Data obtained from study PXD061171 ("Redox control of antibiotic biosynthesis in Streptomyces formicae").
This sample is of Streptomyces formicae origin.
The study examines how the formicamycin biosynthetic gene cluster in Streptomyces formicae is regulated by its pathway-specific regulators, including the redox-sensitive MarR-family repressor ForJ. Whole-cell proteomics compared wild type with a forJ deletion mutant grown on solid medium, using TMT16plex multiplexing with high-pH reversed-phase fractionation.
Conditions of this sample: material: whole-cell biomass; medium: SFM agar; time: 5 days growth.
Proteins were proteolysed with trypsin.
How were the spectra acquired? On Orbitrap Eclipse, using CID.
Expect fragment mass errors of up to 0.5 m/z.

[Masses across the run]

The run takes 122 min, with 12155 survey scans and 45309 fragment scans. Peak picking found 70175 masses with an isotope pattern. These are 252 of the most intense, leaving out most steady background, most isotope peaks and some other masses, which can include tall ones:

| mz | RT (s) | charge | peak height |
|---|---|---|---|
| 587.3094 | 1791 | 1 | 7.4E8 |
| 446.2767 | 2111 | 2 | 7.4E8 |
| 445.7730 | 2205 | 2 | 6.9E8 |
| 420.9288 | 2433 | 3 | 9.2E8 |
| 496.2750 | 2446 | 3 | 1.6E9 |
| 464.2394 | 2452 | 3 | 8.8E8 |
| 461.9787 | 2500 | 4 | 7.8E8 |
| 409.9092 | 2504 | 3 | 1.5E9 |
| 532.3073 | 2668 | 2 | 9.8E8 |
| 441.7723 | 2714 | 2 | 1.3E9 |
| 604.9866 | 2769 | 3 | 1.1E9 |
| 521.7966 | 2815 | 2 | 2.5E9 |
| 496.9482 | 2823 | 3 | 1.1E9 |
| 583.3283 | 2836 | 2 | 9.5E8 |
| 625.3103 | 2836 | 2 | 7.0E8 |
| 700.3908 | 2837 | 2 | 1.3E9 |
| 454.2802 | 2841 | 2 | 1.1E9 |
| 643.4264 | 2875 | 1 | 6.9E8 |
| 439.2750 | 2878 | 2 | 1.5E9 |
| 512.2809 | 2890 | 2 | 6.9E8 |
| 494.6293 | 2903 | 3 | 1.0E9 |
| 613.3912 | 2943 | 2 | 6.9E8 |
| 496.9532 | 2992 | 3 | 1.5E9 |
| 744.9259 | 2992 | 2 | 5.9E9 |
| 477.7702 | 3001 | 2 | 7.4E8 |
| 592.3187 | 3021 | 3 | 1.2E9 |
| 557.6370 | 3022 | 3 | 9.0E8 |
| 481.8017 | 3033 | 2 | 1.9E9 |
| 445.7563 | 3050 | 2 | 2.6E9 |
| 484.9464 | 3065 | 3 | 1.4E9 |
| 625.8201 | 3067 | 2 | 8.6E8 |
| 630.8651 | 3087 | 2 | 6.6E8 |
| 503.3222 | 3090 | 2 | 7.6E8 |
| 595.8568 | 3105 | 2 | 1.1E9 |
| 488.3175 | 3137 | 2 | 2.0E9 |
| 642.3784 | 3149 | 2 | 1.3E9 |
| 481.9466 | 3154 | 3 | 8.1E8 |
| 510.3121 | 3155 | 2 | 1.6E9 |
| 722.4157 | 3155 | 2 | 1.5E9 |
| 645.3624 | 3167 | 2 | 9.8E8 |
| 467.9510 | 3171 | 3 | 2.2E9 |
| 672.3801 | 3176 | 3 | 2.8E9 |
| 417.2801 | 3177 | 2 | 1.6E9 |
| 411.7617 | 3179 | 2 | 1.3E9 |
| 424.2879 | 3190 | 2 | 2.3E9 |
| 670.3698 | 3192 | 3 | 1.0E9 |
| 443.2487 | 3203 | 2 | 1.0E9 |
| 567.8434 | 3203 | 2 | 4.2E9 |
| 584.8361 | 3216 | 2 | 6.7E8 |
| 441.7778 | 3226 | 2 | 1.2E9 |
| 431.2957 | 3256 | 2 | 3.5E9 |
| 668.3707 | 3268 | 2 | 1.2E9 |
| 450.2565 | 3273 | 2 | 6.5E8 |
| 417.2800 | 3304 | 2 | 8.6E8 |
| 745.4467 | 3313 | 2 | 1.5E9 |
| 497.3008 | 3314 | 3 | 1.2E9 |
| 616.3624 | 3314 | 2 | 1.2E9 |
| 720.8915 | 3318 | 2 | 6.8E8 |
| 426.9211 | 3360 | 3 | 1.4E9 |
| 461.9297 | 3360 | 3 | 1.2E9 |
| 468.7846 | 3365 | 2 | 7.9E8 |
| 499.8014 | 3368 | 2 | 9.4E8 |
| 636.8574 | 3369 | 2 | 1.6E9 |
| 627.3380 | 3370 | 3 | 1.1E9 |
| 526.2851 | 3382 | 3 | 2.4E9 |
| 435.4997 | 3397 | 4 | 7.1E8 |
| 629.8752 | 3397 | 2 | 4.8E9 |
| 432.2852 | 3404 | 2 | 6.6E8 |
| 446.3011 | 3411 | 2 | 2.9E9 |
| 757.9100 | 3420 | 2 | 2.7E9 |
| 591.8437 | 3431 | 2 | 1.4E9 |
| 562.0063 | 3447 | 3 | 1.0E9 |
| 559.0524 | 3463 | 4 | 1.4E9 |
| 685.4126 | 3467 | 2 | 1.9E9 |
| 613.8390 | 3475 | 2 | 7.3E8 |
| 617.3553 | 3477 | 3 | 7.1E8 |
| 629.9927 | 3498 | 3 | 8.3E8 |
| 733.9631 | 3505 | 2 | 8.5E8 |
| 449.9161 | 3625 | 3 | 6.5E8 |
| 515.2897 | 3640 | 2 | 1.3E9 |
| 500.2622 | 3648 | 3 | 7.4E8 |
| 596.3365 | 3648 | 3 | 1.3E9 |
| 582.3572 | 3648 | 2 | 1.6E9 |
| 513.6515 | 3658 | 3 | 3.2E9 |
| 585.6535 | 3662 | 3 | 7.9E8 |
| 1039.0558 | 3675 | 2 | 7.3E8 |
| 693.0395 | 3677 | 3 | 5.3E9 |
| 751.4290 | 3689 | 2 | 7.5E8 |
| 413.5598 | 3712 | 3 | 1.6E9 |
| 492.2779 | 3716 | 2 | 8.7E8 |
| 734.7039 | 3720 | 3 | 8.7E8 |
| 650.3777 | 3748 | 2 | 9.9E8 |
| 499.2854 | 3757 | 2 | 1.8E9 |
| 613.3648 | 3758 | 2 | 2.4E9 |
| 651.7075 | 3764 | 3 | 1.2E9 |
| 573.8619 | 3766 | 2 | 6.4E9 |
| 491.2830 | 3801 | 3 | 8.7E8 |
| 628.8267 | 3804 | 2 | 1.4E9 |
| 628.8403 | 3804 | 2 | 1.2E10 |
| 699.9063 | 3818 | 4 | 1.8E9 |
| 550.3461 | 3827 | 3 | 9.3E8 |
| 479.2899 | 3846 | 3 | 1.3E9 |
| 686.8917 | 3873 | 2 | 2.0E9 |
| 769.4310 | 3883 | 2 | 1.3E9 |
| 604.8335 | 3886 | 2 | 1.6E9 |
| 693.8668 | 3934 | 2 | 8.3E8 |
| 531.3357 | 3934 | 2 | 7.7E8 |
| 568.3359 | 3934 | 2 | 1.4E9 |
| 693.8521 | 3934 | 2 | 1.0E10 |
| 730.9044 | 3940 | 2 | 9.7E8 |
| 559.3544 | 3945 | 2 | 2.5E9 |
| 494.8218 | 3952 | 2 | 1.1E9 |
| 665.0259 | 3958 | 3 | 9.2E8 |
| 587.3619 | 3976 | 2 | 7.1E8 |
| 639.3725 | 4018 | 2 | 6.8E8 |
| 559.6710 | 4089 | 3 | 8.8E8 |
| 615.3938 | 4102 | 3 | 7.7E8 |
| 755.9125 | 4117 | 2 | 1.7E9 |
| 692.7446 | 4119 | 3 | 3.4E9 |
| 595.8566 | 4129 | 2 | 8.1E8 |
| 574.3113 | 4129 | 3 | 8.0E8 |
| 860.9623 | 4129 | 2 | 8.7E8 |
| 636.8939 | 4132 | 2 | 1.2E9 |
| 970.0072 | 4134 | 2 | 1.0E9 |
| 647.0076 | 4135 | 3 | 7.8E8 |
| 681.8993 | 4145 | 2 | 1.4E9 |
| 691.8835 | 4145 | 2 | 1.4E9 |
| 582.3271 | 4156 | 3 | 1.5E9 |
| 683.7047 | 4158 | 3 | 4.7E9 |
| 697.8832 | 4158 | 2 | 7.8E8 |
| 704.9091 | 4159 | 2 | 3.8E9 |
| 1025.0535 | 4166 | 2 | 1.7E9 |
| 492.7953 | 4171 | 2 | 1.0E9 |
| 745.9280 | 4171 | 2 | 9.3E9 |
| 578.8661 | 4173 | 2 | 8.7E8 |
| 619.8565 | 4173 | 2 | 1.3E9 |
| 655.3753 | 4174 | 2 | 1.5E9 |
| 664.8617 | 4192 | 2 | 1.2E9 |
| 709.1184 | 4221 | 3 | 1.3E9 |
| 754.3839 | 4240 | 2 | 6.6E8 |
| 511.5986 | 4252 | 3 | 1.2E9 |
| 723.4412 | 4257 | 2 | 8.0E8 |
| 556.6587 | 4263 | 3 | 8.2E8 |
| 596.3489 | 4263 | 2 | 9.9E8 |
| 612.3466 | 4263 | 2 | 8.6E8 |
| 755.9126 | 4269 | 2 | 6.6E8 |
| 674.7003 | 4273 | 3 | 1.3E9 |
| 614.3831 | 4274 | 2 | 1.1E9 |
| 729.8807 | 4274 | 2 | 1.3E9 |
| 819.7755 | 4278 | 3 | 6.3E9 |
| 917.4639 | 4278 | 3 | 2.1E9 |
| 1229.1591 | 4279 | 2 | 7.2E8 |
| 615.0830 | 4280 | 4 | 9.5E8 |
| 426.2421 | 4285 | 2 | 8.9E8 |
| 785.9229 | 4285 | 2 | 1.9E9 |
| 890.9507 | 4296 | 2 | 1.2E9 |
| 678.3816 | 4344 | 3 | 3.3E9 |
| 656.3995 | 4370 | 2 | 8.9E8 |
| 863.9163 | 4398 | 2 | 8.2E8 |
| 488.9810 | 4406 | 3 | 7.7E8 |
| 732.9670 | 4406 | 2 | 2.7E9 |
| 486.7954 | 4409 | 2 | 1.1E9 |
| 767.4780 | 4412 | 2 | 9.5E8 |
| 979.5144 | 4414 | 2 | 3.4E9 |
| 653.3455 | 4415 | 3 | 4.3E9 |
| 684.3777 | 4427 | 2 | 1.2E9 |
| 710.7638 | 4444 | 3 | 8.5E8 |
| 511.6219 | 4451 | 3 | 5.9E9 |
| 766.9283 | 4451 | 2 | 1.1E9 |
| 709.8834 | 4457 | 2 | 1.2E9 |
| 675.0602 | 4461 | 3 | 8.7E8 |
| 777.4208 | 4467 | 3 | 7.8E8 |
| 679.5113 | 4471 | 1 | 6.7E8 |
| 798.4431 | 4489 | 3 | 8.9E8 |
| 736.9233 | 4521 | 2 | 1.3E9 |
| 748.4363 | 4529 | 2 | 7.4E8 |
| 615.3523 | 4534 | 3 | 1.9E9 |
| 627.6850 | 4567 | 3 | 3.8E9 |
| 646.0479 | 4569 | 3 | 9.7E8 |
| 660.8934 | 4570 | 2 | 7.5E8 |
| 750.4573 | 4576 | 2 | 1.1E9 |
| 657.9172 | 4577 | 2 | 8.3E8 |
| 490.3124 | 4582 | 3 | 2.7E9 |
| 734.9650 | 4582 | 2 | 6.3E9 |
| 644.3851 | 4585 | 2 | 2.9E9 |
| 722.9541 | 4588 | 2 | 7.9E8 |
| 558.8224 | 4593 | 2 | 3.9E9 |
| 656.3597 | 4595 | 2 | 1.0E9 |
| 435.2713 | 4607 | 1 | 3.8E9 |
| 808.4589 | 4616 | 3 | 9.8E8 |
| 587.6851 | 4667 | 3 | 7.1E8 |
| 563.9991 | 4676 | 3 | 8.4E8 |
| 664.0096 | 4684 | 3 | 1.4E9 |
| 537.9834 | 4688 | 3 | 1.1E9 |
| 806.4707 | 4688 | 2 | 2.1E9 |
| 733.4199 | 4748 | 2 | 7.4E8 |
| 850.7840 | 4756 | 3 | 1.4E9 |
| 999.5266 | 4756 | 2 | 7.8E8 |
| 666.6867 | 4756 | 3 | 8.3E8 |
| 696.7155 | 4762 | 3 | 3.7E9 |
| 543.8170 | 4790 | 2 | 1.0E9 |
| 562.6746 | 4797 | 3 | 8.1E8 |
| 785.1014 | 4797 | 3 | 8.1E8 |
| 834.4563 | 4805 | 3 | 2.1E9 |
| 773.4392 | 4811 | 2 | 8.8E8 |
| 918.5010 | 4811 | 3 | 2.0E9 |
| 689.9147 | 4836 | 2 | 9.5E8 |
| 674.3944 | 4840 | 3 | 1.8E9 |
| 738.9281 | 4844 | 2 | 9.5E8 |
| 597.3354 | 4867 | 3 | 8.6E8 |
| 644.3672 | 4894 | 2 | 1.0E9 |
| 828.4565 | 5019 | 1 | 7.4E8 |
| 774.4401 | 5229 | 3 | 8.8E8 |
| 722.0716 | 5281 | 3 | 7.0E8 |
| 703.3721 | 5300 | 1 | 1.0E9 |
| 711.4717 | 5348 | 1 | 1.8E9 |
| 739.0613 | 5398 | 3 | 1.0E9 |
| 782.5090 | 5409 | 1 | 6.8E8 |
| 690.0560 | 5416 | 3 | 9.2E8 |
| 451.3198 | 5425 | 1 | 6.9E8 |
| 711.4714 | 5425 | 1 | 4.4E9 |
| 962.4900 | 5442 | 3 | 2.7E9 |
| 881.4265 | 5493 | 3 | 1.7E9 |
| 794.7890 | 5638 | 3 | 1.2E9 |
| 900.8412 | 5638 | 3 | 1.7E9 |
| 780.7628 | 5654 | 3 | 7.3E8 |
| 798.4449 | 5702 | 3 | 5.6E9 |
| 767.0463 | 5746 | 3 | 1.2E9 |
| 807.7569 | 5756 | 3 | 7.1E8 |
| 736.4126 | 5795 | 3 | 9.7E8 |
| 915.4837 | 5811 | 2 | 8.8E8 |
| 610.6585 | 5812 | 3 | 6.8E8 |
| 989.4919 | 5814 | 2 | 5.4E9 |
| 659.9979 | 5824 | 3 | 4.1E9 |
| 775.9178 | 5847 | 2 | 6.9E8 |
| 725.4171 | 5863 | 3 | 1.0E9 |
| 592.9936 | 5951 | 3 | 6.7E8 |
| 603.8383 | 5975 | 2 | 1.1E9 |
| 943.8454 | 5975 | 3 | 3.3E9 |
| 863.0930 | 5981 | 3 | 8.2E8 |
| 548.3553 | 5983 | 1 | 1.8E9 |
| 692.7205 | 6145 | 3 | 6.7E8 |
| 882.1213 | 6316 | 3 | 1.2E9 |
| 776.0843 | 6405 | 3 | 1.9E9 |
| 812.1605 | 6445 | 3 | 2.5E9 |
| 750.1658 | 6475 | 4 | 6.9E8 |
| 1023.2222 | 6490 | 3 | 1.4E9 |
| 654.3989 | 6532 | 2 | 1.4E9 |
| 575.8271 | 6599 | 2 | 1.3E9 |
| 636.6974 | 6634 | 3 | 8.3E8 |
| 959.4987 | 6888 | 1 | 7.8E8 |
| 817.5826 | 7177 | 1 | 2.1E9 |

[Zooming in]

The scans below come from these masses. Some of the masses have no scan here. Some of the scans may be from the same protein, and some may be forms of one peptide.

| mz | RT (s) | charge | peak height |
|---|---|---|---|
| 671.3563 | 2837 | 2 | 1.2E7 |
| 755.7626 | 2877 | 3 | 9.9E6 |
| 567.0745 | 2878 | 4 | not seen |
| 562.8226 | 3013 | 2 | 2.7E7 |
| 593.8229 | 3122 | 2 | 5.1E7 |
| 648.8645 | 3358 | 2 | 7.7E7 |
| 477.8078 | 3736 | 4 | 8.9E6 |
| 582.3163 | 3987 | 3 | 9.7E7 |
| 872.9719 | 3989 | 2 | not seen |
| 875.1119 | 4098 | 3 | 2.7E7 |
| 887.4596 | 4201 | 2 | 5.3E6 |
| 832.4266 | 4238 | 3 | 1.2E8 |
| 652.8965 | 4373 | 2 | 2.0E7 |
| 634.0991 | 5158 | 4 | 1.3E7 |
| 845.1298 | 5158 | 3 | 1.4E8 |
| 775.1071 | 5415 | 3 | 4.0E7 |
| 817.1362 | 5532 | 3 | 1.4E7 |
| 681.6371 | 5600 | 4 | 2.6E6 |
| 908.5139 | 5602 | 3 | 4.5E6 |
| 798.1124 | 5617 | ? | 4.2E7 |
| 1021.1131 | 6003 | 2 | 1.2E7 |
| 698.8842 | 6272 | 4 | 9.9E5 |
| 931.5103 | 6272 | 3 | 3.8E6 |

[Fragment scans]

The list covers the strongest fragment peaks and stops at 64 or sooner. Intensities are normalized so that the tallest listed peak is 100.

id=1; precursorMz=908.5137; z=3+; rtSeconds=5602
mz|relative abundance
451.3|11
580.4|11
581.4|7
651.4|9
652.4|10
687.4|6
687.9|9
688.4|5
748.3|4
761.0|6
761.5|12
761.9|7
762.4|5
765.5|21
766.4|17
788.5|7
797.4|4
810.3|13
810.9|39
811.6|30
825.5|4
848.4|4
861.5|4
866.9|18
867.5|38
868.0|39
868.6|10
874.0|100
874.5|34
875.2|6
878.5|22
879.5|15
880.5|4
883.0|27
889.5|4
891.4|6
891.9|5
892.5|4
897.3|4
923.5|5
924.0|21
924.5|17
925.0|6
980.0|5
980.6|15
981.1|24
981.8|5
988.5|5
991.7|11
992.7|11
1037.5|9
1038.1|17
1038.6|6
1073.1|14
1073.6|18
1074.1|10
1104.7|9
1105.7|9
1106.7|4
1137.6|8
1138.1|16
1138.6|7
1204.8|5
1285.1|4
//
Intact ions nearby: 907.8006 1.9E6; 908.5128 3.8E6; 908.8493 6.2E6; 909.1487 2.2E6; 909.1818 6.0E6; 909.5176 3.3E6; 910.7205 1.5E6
Labelled peaks: 451.3: y1; 580.4: y2; 581.4: b2; 651.4: y3; 652.4: b3; 687.4: b10 2+; 761.0: b11 2+; 761.9: y11 2+; 765.5: y4; 810.9: b12 2+; 866.9: b13 2+; 878.5: y5; 879.5: y5 isotope; 924.0: b14 2+; 991.7: y6; 1037.5: b16 2+; 1104.7: y7
Ranked matches: {"(+304.21)-IYAPHVDTGDFVIIINAEK(+304.21)": "very strong, 99%"}

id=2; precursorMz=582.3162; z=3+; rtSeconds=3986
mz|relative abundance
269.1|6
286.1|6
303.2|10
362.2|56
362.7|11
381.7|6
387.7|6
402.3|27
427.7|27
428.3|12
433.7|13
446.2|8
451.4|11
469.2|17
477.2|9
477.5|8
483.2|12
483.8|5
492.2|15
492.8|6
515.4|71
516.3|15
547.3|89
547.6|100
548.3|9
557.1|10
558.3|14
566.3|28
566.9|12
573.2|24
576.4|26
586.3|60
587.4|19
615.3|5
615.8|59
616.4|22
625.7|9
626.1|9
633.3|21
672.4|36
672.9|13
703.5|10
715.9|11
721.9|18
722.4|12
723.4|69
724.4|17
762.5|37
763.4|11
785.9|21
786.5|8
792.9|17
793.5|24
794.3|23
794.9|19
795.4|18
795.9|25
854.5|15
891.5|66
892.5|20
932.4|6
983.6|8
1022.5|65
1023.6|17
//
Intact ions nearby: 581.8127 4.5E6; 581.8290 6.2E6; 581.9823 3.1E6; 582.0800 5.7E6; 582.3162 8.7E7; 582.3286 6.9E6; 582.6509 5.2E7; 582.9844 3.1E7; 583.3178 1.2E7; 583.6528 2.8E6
Labelled peaks: 286.1: y2-NH3; 303.2: y2; 362.2: y6 2+; 381.7: b5 2+; 402.3: y3; 427.7: y7 2+; 446.2: b6 2+; 492.2: y8 2+; 515.4: y4; 516.3: y4 isotope; 558.3: b3-H2O; 576.4: b3; 586.3: y5; 587.4: y5 isotope; 615.3: b4-H2O; 615.8: b9 2+; 633.3: b4; 672.4: b10 2+; 721.9: b11 2+; 723.4: y6; 724.4: y6 isotope; 762.5: b5; 763.4: b5 isotope; 785.9: b12 2+; 854.5: y7; 891.5: b6; 892.5: b6 isotope; 983.6: y8; 1022.5: b7; 1023.6: b7 isotope
Ranked matches: {"(+304.21)-ATVGEEMHALVQR": "very strong, 99%"}

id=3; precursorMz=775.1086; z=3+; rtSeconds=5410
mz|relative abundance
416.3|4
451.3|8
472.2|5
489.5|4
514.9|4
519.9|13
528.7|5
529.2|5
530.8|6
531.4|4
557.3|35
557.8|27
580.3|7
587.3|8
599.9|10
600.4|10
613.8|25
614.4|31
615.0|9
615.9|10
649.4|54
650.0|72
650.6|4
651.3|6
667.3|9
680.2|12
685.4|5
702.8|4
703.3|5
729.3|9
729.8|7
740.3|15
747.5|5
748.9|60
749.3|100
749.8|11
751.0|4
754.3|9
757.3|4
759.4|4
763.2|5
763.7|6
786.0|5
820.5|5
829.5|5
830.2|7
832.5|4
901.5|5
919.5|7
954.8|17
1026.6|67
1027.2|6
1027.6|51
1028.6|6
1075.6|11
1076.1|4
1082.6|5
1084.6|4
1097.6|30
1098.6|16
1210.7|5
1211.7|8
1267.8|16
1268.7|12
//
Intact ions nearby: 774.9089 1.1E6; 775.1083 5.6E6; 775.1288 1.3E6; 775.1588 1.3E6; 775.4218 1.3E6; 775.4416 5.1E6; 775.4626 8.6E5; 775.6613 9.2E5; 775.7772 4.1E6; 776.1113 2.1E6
Labelled peaks: 416.3: y4; 489.5: b2; 531.4: y5; 557.3: b8 2+; 613.8: b9 2+; 649.4: b10 2+; 685.4: b4; 702.8: y14 2+; 729.3: y7; 832.5: b5; 901.5: b6-H2O; 919.5: b6; 954.8: b16 2+; 1026.6: y10; 1075.6: b19 2+; 1097.6: y11; 1098.6: y11 isotope; 1210.7: y12; 1267.8: y13; 1268.7: y13 isotope
Ranked matches: {"(+304.21)-LAPVFSHGLAPAEVVDAAVR": "very strong, 99%"}

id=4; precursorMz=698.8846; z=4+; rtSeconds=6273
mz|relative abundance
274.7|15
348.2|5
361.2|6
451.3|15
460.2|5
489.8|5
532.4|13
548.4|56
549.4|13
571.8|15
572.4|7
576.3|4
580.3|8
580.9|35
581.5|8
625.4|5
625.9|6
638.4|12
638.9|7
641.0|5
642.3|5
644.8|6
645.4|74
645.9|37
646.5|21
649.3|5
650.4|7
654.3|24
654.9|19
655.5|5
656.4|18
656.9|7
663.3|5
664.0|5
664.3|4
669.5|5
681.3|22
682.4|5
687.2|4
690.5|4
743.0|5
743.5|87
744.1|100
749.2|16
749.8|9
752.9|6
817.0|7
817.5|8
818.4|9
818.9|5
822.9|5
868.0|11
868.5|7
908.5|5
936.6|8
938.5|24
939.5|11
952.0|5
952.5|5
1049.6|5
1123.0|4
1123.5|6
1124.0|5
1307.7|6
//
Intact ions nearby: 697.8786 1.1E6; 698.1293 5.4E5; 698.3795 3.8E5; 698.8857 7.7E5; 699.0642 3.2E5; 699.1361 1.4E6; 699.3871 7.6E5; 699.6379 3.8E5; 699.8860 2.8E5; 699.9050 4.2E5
Labelled peaks: 274.7: y2 2+; 451.3: y1; 489.8: y5 2+; 532.4: b2; 548.4: y2; 549.4: y2 isotope; 580.9: b8 2+; 638.4: y8 2+; 645.4: b9-H2O 2+; 654.3: b9 2+; 743.5: y10 2+; 817.0: y11 2+; 1307.7: b9
Ranked matches: {"(+304.21)-QVPSLDDTFPLPEAPWFPK(+304.21)": "very strong, 99%"}

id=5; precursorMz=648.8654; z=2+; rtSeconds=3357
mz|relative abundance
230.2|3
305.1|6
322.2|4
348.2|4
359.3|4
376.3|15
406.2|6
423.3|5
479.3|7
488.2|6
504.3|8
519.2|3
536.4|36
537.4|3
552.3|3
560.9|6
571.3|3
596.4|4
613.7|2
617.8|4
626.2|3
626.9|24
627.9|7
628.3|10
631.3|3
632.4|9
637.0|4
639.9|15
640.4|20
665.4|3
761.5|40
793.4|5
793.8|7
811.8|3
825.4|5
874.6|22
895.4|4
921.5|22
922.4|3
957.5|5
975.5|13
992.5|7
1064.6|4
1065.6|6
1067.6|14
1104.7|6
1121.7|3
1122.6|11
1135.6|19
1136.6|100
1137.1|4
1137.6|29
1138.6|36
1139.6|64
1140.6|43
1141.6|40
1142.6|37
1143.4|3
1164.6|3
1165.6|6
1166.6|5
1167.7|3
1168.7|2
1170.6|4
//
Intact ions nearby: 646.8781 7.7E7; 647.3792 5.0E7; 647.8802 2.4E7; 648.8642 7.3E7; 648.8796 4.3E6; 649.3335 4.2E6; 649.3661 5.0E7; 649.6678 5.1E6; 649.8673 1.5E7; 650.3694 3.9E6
Labelled peaks: 305.1: y2-NH3; 322.2: y2; 348.2: a1; 376.3: b1; 406.2: y3-NH3; 423.3: y3; 504.3: b2; 536.4: y4; 537.4: y4 isotope; 632.4: b3; 639.9: p-H2O 2+; 665.4: y5; 761.5: b4; 793.4: y6; 874.6: b5; 921.5: y7; 922.4: y7 isotope; 957.5: b6-H2O; 975.5: b6; 1104.7: b7-H2O; 1122.6: b7
Ranked matches: {"(+304.21)-AQQEITFR": "very strong, 99%"}

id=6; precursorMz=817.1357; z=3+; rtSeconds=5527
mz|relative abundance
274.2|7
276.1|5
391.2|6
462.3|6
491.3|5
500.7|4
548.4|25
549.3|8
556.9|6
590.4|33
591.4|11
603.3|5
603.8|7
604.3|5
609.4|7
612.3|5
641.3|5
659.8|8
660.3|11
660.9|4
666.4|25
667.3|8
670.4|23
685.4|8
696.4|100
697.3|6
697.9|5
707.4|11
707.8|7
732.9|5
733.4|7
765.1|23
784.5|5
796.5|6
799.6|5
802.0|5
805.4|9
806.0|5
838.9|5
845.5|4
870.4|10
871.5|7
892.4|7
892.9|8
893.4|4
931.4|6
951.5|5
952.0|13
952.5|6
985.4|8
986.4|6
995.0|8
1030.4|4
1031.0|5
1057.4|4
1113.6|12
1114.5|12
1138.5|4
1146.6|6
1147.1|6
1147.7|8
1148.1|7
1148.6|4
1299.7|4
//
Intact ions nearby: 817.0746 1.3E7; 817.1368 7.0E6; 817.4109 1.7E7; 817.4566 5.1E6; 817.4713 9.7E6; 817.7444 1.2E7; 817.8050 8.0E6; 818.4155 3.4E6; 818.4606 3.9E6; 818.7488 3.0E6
Labelled peaks: 548.4: y2; 549.3: y2 isotope; 604.3: b3; 660.3: y9 2+; 666.4: b11 2+; 685.4: y3; 707.4: b12-H2O 2+; 784.5: y4; 845.5: b6; 931.4: y5; 952.0: b16 2+
Ranked matches: {"(+304.21)-LADAGLATIEATSFVHPK(+304.21)": "strong, 90%"}

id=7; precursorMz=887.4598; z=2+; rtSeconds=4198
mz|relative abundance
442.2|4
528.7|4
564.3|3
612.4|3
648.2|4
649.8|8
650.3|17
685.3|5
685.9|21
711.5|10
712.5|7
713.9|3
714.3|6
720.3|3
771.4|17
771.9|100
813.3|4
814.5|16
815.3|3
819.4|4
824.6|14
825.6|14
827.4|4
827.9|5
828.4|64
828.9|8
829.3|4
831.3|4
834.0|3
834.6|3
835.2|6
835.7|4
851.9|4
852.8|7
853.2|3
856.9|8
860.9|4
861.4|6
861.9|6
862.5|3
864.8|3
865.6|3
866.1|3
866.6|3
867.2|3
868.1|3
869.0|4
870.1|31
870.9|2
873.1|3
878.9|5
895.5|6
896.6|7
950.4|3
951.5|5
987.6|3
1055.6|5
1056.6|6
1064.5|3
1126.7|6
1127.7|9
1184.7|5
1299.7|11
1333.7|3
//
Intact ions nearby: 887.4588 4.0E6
Labelled peaks: 442.2: b1; 612.4: b3; 648.2: y7; 650.3: b10 2+; 711.5: b4; 771.4: b13 2+; 824.6: b5; 828.4: b14 2+; 861.4: y9-H2O; 895.5: b6; 950.4: y10; 1055.6: b7; 1126.7: b8
Ranked matches: {"(+304.21)-HGLVLAC(+57.02)AGDAGDLT": "very strong, 99%"}

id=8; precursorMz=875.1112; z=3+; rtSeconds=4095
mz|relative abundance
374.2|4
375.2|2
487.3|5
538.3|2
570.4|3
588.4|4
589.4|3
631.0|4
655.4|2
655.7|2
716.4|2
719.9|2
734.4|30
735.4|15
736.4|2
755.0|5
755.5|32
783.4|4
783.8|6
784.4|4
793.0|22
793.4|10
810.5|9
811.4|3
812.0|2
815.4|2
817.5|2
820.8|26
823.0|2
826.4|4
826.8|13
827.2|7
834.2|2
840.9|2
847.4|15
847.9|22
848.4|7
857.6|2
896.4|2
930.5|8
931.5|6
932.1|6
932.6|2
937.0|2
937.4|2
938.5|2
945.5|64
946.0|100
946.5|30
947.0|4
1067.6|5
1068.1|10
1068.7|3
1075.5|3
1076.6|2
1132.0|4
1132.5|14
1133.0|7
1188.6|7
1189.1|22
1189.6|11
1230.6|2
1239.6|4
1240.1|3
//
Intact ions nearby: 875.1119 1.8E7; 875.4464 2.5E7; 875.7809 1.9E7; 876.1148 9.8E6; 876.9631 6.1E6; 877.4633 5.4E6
Labelled peaks: 655.4: b9 2+; 734.4: y6; 735.4: y6 isotope; 755.5: b18 3+; 783.4: b12 2+; 793.0: b19 3+; 810.5: b5; 811.4: b5 isotope; 826.8: b20 3+; 847.9: b13 2+; 930.5: y8; 931.5: y8 isotope; 945.5: b15 2+; 1067.6: b17 2+; 1075.5: b7; 1076.6: b7 isotope; 1132.5: b18 2+; 1188.6: b19 2+
Ranked matches: {"(+304.21)-VYAGDQHPHGAQQPVPFEITQ": "very strong, 99%"}

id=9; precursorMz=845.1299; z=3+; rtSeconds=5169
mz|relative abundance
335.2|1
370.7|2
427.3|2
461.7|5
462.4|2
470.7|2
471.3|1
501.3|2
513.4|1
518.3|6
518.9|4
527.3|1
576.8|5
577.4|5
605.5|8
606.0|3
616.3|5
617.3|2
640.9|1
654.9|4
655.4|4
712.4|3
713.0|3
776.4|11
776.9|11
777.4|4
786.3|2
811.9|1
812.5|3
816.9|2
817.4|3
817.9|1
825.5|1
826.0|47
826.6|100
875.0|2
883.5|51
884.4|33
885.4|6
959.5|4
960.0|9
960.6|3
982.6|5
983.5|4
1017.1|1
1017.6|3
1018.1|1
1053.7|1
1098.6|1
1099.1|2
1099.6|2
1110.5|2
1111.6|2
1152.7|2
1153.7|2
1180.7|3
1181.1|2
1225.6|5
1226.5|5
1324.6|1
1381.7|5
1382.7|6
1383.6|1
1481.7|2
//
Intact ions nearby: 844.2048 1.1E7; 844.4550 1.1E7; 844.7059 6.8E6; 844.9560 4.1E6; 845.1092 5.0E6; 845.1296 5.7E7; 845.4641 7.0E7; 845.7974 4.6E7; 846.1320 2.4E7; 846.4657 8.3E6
Labelled peaks: 427.3: b5 2+; 501.3: y3; 576.8: b8 2+; 605.5: b9 2+; 616.3: y4; 617.3: y4 isotope; 654.9: b10 2+; 776.9: b12 2+; 826.0: b13 2+; 883.5: y7; 884.4: y7 isotope; 960.0: b16 2+; 1053.7: b7; 1099.1: b18 2+; 1225.6: y10; 1226.5: y10 isotope; 1381.7: y12
Ranked matches: {"(+304.21)-HQVALSIVGVDQVPGLDYYR": "very strong, 99%"}

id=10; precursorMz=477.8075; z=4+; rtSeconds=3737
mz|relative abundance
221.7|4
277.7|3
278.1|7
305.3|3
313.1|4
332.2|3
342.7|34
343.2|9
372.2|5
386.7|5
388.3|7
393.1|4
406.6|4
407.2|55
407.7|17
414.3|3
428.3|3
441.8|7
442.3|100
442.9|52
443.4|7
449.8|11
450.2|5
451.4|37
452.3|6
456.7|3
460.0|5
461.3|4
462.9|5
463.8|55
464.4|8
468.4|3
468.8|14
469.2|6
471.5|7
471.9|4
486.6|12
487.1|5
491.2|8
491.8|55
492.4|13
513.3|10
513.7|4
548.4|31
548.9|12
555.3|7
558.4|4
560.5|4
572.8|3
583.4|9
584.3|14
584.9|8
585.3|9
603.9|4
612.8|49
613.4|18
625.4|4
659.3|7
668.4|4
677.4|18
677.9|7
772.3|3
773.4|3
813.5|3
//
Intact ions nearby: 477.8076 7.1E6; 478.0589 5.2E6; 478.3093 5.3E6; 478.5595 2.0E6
Labelled peaks: 342.7: b3 2+; 407.2: b4 2+; 414.3: a1; 442.3: b1; 451.4: y1; 452.3: y1 isotope; 463.8: b5 2+; 491.8: y3 2+; 513.3: b6 2+; 548.4: y4 2+; 555.3: b2; 612.8: y5 2+; 677.4: y6 2+; 813.5: b4
Ranked matches: {"(+304.21)-HLEELVK(+304.21)K(+304.21)": "very strong, 99%"}

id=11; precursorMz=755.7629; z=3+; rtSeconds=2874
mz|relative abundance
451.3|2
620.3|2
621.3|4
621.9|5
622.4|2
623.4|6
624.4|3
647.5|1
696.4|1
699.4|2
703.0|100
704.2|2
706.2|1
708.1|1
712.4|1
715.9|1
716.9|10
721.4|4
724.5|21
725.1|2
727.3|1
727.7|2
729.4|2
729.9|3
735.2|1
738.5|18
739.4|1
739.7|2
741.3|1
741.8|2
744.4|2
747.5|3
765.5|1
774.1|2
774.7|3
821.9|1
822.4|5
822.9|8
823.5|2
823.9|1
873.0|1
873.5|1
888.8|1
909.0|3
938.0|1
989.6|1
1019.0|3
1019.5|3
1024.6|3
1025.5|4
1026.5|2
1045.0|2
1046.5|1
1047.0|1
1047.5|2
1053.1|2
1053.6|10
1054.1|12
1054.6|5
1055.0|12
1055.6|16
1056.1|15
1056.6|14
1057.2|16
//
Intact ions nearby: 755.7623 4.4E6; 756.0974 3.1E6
Labelled peaks: 621.3: y6 2+; 623.4: y3; 624.4: y3 isotope; 738.5: y4; 739.4: y4 isotope; 1024.6: b7
Ranked matches: {"(+304.21)-SVETSTDK(+304.21)ADTAK(+304.21)": "very strong, 99%"}

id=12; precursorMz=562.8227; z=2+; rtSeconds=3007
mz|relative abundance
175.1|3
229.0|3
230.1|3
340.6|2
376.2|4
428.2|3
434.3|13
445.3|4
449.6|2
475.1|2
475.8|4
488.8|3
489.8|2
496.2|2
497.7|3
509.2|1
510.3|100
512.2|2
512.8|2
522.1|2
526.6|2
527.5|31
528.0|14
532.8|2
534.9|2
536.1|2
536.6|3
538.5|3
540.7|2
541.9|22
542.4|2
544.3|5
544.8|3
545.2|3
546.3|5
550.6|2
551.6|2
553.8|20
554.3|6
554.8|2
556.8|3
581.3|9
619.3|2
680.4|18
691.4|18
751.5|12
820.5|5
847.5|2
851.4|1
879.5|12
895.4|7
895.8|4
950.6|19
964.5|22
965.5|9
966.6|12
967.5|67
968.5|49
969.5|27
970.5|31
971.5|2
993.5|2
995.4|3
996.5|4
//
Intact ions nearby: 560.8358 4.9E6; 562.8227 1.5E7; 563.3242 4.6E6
Labelled peaks: 175.1: y1; 229.0: y2-NH3; 428.2: y4-NH3; 434.3: b1; 445.3: y4; 544.3: y5; 553.8: p-H2O 2+; 581.3: b2; 680.4: b3; 691.4: y6; 751.5: b4; 879.5: b5; 950.6: b6
Ranked matches: {"(+304.21)-EFVAQAR": "very strong, 99%"}

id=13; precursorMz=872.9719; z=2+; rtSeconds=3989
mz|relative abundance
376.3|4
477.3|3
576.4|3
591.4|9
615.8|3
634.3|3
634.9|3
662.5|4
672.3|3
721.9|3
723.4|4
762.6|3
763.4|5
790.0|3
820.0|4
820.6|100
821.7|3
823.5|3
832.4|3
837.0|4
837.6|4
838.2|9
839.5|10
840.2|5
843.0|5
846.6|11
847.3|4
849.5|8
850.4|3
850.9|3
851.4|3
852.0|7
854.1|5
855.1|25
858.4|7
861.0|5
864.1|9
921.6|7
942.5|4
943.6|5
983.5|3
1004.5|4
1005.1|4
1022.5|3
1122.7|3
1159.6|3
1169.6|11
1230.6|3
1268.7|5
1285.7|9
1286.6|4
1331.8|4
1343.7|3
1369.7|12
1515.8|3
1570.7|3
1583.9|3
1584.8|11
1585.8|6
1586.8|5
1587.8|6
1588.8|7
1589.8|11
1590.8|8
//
The same neutral mass as scan 2, at another charge and at about the same time. The peaks in common include that scan's b3, b5, b7, y6 and y8.
Labelled peaks: 376.3: b1; 477.3: b2; 576.4: b3; 634.9: y11 2+; 723.4: y6; 762.6: b5; 864.1: p-H2O 2+; 983.5: y8; 1004.5: b7-H2O; 1022.5: b7; 1159.6: b8; 1169.6: y10; 1230.6: b9; 1268.7: y11; 1343.7: b10; 1369.7: y12; 1570.7: b12
Ranked matches: {"(+304.21)-ATVGEEMHALVQR": "very strong, 99%"}

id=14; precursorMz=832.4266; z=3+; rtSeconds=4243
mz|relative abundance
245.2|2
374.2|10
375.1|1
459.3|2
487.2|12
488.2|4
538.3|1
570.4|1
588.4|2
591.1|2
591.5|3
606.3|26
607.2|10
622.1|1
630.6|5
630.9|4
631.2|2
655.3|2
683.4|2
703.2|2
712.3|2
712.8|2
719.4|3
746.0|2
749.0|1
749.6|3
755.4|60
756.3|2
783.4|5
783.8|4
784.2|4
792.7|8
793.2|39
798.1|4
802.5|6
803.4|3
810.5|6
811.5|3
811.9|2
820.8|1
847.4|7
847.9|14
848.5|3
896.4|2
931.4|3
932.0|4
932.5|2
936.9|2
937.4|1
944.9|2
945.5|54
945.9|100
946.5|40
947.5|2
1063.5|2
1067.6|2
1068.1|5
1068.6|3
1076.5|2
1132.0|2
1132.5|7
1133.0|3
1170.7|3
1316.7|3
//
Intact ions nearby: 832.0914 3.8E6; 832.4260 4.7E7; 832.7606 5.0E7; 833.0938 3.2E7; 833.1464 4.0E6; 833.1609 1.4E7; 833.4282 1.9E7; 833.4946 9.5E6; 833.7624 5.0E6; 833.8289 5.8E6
Compared with scan 8, this peptide measures about 128.05 Da lighter. Shared peaks include that scan's b5, b12 2+, b13 2+, b15 2+, b18 3+ and b19 3+. Shifted by that mass: that scan's y6 to 606.3 (y5 here), y8 to 802.5 (y7 here).
Labelled peaks: 606.3: y5; 607.2: y5 isotope; 719.4: b11 2+; 755.4: b18 3+; 783.4: b12 2+; 793.2: b19 3+; 802.5: y7; 803.4: y7 isotope; 810.5: b5; 811.5: b5 isotope; 847.9: b13 2+; 945.9: b15 2+
Ranked matches: {"(+304.21)-VYAGDQHPHGAQQPVPFEIT": "very strong, 99%"}

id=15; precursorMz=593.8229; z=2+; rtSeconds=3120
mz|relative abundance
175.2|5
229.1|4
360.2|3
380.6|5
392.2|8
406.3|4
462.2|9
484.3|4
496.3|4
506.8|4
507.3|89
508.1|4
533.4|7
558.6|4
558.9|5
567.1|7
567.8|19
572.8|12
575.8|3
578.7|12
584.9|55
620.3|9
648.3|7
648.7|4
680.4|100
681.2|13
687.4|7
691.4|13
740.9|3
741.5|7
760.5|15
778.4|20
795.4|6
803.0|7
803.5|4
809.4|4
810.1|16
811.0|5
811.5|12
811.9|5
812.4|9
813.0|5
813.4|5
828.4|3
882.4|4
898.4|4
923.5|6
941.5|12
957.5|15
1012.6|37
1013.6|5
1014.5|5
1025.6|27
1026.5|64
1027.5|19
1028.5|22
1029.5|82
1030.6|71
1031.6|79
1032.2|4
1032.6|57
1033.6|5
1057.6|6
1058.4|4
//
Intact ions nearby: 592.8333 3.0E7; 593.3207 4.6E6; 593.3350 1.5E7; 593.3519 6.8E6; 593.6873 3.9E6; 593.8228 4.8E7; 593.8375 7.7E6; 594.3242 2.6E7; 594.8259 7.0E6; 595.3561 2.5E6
Labelled peaks: 175.2: y1; 229.1: y2-NH3; 496.3: y4; 507.3: b2; 508.1: b2 isotope; 584.9: p-H2O 2+; 620.3: b3; 680.4: y6; 681.2: y6 isotope; 691.4: b4; 760.5: b5-H2O; 778.4: b5; 795.4: y7; 923.5: b6-H2O; 941.5: b6; 1012.6: b7; 1013.6: b7 isotope
Ranked matches: {"(+304.21)-SDLASYAR": "very strong, 99%"}

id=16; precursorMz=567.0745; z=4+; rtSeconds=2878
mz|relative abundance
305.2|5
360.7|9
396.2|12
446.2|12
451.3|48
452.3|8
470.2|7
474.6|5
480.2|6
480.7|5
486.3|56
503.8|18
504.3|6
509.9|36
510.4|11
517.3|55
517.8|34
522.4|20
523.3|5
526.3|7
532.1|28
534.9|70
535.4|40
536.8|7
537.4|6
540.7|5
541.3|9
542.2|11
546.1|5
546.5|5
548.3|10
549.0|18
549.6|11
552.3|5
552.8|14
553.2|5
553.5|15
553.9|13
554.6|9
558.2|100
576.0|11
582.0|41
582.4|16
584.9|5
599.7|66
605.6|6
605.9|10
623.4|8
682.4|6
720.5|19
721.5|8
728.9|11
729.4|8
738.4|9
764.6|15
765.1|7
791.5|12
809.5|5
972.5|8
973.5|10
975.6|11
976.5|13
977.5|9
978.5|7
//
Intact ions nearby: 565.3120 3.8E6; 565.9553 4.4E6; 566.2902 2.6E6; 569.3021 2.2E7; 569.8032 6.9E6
Labelled peaks: 451.3: y1; 452.3: y1 isotope; 503.8: b7-H2O 2+; 522.4: y2; 523.3: y2 isotope; 549.6: y10 3+; 623.4: y3; 728.9: b8 2+; 738.4: y4; 809.5: y5
Ranked matches: {"(+304.21)-SVETSTDK(+304.21)ADTAK(+304.21)": "very strong, 99%"}

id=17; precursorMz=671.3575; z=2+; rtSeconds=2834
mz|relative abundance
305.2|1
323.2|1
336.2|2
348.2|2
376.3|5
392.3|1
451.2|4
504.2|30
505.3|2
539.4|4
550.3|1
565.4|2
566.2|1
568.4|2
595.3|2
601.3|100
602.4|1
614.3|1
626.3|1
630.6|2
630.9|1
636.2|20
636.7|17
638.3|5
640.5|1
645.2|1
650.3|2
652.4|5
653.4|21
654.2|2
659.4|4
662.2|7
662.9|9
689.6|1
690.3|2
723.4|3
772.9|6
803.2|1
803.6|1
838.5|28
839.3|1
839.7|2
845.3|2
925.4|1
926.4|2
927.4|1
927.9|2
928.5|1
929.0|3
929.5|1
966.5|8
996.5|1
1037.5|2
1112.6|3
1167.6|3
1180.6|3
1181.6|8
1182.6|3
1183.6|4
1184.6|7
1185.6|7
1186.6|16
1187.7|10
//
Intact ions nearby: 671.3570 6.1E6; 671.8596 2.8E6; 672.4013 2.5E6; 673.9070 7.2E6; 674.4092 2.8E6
Labelled peaks: 376.3: b1; 504.2: y5; 505.3: y5 isotope; 539.4: b2; 652.4: b3; 690.3: y7; 723.4: b4; 838.5: b5; 966.5: y9; 1167.6: b9
Ranked matches: {"(+304.21)-AYIADSAGNR": "very strong, 99%"}

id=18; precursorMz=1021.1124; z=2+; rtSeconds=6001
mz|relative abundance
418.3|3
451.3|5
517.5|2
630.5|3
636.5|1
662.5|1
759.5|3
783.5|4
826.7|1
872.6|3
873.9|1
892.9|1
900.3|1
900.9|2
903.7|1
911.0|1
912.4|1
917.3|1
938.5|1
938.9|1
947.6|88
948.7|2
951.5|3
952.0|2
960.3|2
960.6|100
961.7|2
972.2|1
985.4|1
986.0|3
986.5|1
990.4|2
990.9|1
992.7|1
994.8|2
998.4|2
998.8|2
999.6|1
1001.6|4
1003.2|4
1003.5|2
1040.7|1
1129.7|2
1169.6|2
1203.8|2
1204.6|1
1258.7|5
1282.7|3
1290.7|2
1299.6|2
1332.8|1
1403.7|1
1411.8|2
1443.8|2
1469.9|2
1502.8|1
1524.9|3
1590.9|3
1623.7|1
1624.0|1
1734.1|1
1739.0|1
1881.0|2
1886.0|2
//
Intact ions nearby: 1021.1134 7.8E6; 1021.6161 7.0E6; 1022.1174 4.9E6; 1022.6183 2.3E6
Labelled peaks: none
Ranked matches: unknown

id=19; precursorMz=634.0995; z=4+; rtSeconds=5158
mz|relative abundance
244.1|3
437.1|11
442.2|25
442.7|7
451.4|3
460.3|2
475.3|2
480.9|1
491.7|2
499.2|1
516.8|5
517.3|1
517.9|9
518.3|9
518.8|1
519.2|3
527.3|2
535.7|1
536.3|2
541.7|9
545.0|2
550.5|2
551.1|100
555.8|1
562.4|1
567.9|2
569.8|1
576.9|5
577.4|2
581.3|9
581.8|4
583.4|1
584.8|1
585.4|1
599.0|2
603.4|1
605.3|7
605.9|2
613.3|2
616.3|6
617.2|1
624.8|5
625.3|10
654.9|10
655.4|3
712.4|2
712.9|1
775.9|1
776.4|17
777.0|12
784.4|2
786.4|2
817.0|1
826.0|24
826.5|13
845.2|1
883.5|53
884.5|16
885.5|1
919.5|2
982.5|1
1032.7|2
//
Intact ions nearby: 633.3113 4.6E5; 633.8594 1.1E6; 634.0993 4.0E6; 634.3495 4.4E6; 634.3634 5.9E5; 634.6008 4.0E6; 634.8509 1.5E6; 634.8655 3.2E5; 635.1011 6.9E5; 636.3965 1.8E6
Same neutral mass as scan 9, in a different charge state and at about the same time. The peaks in common include scan 9's b8 2+, b10 2+, b13 2+, y4 and y7.
Labelled peaks: 442.2: b1; 491.7: y8 2+; 576.9: b8 2+; 613.3: y10 2+; 616.3: y4; 617.2: y4 isotope; 654.9: b10 2+; 776.4: b12 2+; 826.0: b13 2+; 883.5: y7; 884.5: y7 isotope
Ranked matches: {"(+304.21)-HQVALSIVGVDQVPGLDYYR": "very strong, 99%"}

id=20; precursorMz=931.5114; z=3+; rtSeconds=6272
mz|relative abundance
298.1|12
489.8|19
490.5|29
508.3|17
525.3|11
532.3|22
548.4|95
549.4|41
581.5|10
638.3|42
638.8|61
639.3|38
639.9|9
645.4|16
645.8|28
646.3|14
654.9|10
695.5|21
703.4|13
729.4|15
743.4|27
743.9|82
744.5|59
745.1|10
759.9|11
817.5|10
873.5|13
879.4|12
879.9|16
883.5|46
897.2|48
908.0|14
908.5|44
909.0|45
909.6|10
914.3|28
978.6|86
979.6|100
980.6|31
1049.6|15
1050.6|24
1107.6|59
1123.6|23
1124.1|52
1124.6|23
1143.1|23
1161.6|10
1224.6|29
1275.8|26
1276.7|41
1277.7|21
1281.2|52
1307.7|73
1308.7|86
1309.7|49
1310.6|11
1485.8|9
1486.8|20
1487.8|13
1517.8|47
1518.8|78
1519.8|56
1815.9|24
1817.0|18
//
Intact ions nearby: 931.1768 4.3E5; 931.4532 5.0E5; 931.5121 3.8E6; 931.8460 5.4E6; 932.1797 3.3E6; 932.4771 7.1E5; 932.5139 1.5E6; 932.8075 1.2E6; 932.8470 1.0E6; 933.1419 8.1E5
Same neutral mass as scan 4, at another charge and at about the same time. Recurring here: scan 4's b2, b9, y2, y5 2+ and y10 2+.
Labelled peaks: 489.8: y5 2+; 525.3: y6 2+; 532.3: b2; 548.4: y2; 549.4: y2 isotope; 645.4: b9-H2O 2+; 695.5: y3; 743.9: y10 2+; 817.5: y11 2+; 908.0: b14 2+; 978.6: y5; 1049.6: y6; 1161.6: y7-NH3; 1275.8: y8; 1307.7: b9; 1485.8: y10; 1517.8: b11
Ranked matches: {"(+304.21)-QVPSLDDTFPLPEAPWFPK(+304.21)": "strong, 90%"}

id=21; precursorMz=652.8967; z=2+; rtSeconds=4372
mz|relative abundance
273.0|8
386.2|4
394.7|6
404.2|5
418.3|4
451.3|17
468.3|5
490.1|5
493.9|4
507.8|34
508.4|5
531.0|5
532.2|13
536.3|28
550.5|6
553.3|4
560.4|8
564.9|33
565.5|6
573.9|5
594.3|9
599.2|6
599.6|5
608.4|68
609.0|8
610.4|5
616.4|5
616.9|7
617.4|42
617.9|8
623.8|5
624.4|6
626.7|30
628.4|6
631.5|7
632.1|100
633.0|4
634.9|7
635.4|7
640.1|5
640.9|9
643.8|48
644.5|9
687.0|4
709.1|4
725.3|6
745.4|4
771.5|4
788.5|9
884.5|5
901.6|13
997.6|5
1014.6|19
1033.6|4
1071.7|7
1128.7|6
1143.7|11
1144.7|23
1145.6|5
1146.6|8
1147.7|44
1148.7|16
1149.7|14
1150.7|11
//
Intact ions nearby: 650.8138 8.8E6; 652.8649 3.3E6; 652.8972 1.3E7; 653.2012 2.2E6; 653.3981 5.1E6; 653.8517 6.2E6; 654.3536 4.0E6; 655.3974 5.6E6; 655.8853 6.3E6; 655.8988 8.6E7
Labelled peaks: 273.0: y4-H2O; 386.2: y5-H2O; 404.2: y5; 451.3: b5 2+; 507.8: b6 2+; 532.2: a2; 536.3: b7 2+; 560.4: b2; 564.9: b8 2+; 608.4: b9 2+; 628.4: y7-H2O; 631.5: a3; 643.8: p-H2O 2+; 745.4: y8; 771.5: b4-NH3; 788.5: b4; 884.5: b5-NH3; 901.6: b5; 997.6: b6-NH3; 1014.6: b6; 1071.7: b7; 1128.7: b8
Ranked matches: {"(+304.21)-RVVELLGGSA": "very strong, 99%"}

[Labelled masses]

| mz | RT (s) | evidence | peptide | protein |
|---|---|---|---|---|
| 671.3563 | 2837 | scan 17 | (+304.21)-AYIADSAGNR | Protein containing aminopeptidase domain (A0A291Q0F9) |
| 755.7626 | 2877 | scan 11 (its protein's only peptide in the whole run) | (+304.21)-SVETSTDK(+304.21)ADTAK(+304.21) | Putative lipoprotein (A0A291QDC5) (rests on one peptide) |
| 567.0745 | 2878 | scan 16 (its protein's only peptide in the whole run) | (+304.21)-SVETSTDK(+304.21)ADTAK(+304.21) | Putative lipoprotein (A0A291QDC5) (rests on one peptide) |
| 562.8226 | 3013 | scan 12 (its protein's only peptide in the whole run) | (+304.21)-EFVAQAR | Putative inner membrane or exported protein (A0A291QMN7) (rests on one peptide) |
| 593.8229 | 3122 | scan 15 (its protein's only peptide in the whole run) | (+304.21)-SDLASYAR | 3-oxoacyl-[acyl-carrier protein] reductase (A0A291Q0H6) (rests on one peptide) |
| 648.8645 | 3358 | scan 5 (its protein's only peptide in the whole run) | (+304.21)-AQQEITFR | Citramalate synthase (A0A291QG03) (rests on one peptide) |
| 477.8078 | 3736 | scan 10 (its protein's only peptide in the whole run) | (+304.21)-HLEELVK(+304.21)K(+304.21) | Probable cytochrome c oxidase subunit 2 (A0A291Q615) (rests on one peptide) |
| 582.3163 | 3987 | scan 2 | (+304.21)-ATVGEEMHALVQR | Protein containing aminopeptidase domain (A0A291Q0F9) |
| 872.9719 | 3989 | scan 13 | (+304.21)-ATVGEEMHALVQR | Protein containing aminopeptidase domain (A0A291Q0F9) |
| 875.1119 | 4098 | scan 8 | (+304.21)-VYAGDQHPHGAQQPVPFEITQ | rplM |
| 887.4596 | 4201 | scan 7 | (+304.21)-HGLVLAC(+57.02)AGDAGDLT | Protein containing aminopeptidase domain (A0A291Q0F9) |
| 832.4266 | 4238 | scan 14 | (+304.21)-VYAGDQHPHGAQQPVPFEIT | rplM |
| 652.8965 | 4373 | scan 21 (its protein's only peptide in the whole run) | (+304.21)-RVVELLGGSA | inositol-phosphate phosphatase (A0A291QJM6) (rests on one peptide) |
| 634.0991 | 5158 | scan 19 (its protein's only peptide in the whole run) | (+304.21)-HQVALSIVGVDQVPGLDYYR | Putative secreted protein (A0A291Q1S5) (rests on one peptide) |
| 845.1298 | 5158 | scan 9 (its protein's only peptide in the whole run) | (+304.21)-HQVALSIVGVDQVPGLDYYR | Putative secreted protein (A0A291Q1S5) (rests on one peptide) |
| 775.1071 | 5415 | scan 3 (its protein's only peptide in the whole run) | (+304.21)-LAPVFSHGLAPAEVVDAAVR | Methyltransferase domain-containing protein (A0A291QJY1) (rests on one peptide) |
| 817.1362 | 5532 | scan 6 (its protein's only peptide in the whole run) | (+304.21)-LADAGLATIEATSFVHPK(+304.21) | Hydroxymethylglutaryl-CoA lyase (A0A291Q8T9) (rests on one peptide) |
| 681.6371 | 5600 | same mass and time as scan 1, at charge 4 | (+304.21)-IYAPHVDTGDFVIIINAEK(+304.21) | rplM |
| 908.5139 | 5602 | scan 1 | (+304.21)-IYAPHVDTGDFVIIINAEK(+304.21) | rplM |
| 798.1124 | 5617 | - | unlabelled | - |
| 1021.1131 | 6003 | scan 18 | unlabelled | - |
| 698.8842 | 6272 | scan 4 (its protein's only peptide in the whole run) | (+304.21)-QVPSLDDTFPLPEAPWFPK(+304.21) | DinB family protein (A0A291QD66) (rests on one peptide) |
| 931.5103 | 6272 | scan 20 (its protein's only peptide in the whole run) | (+304.21)-QVPSLDDTFPLPEAPWFPK(+304.21) | DinB family protein (A0A291QD66) (rests on one peptide) |

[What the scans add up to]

- Scans 1, 8 and 14: 3 peptides of Large ribosomal subunit protein uL13 (rplM, A0A291QEI3). These scans cover residues 43-61 and 124-144 of its 147 residues.
- Scans 2, 7, 13 and 17: 3 peptides of Protein containing aminopeptidase domain (KY5_0152c, A0A291Q0F9). These scans cover residues 2-14, 65-74 and 236-250 of its 424 residues.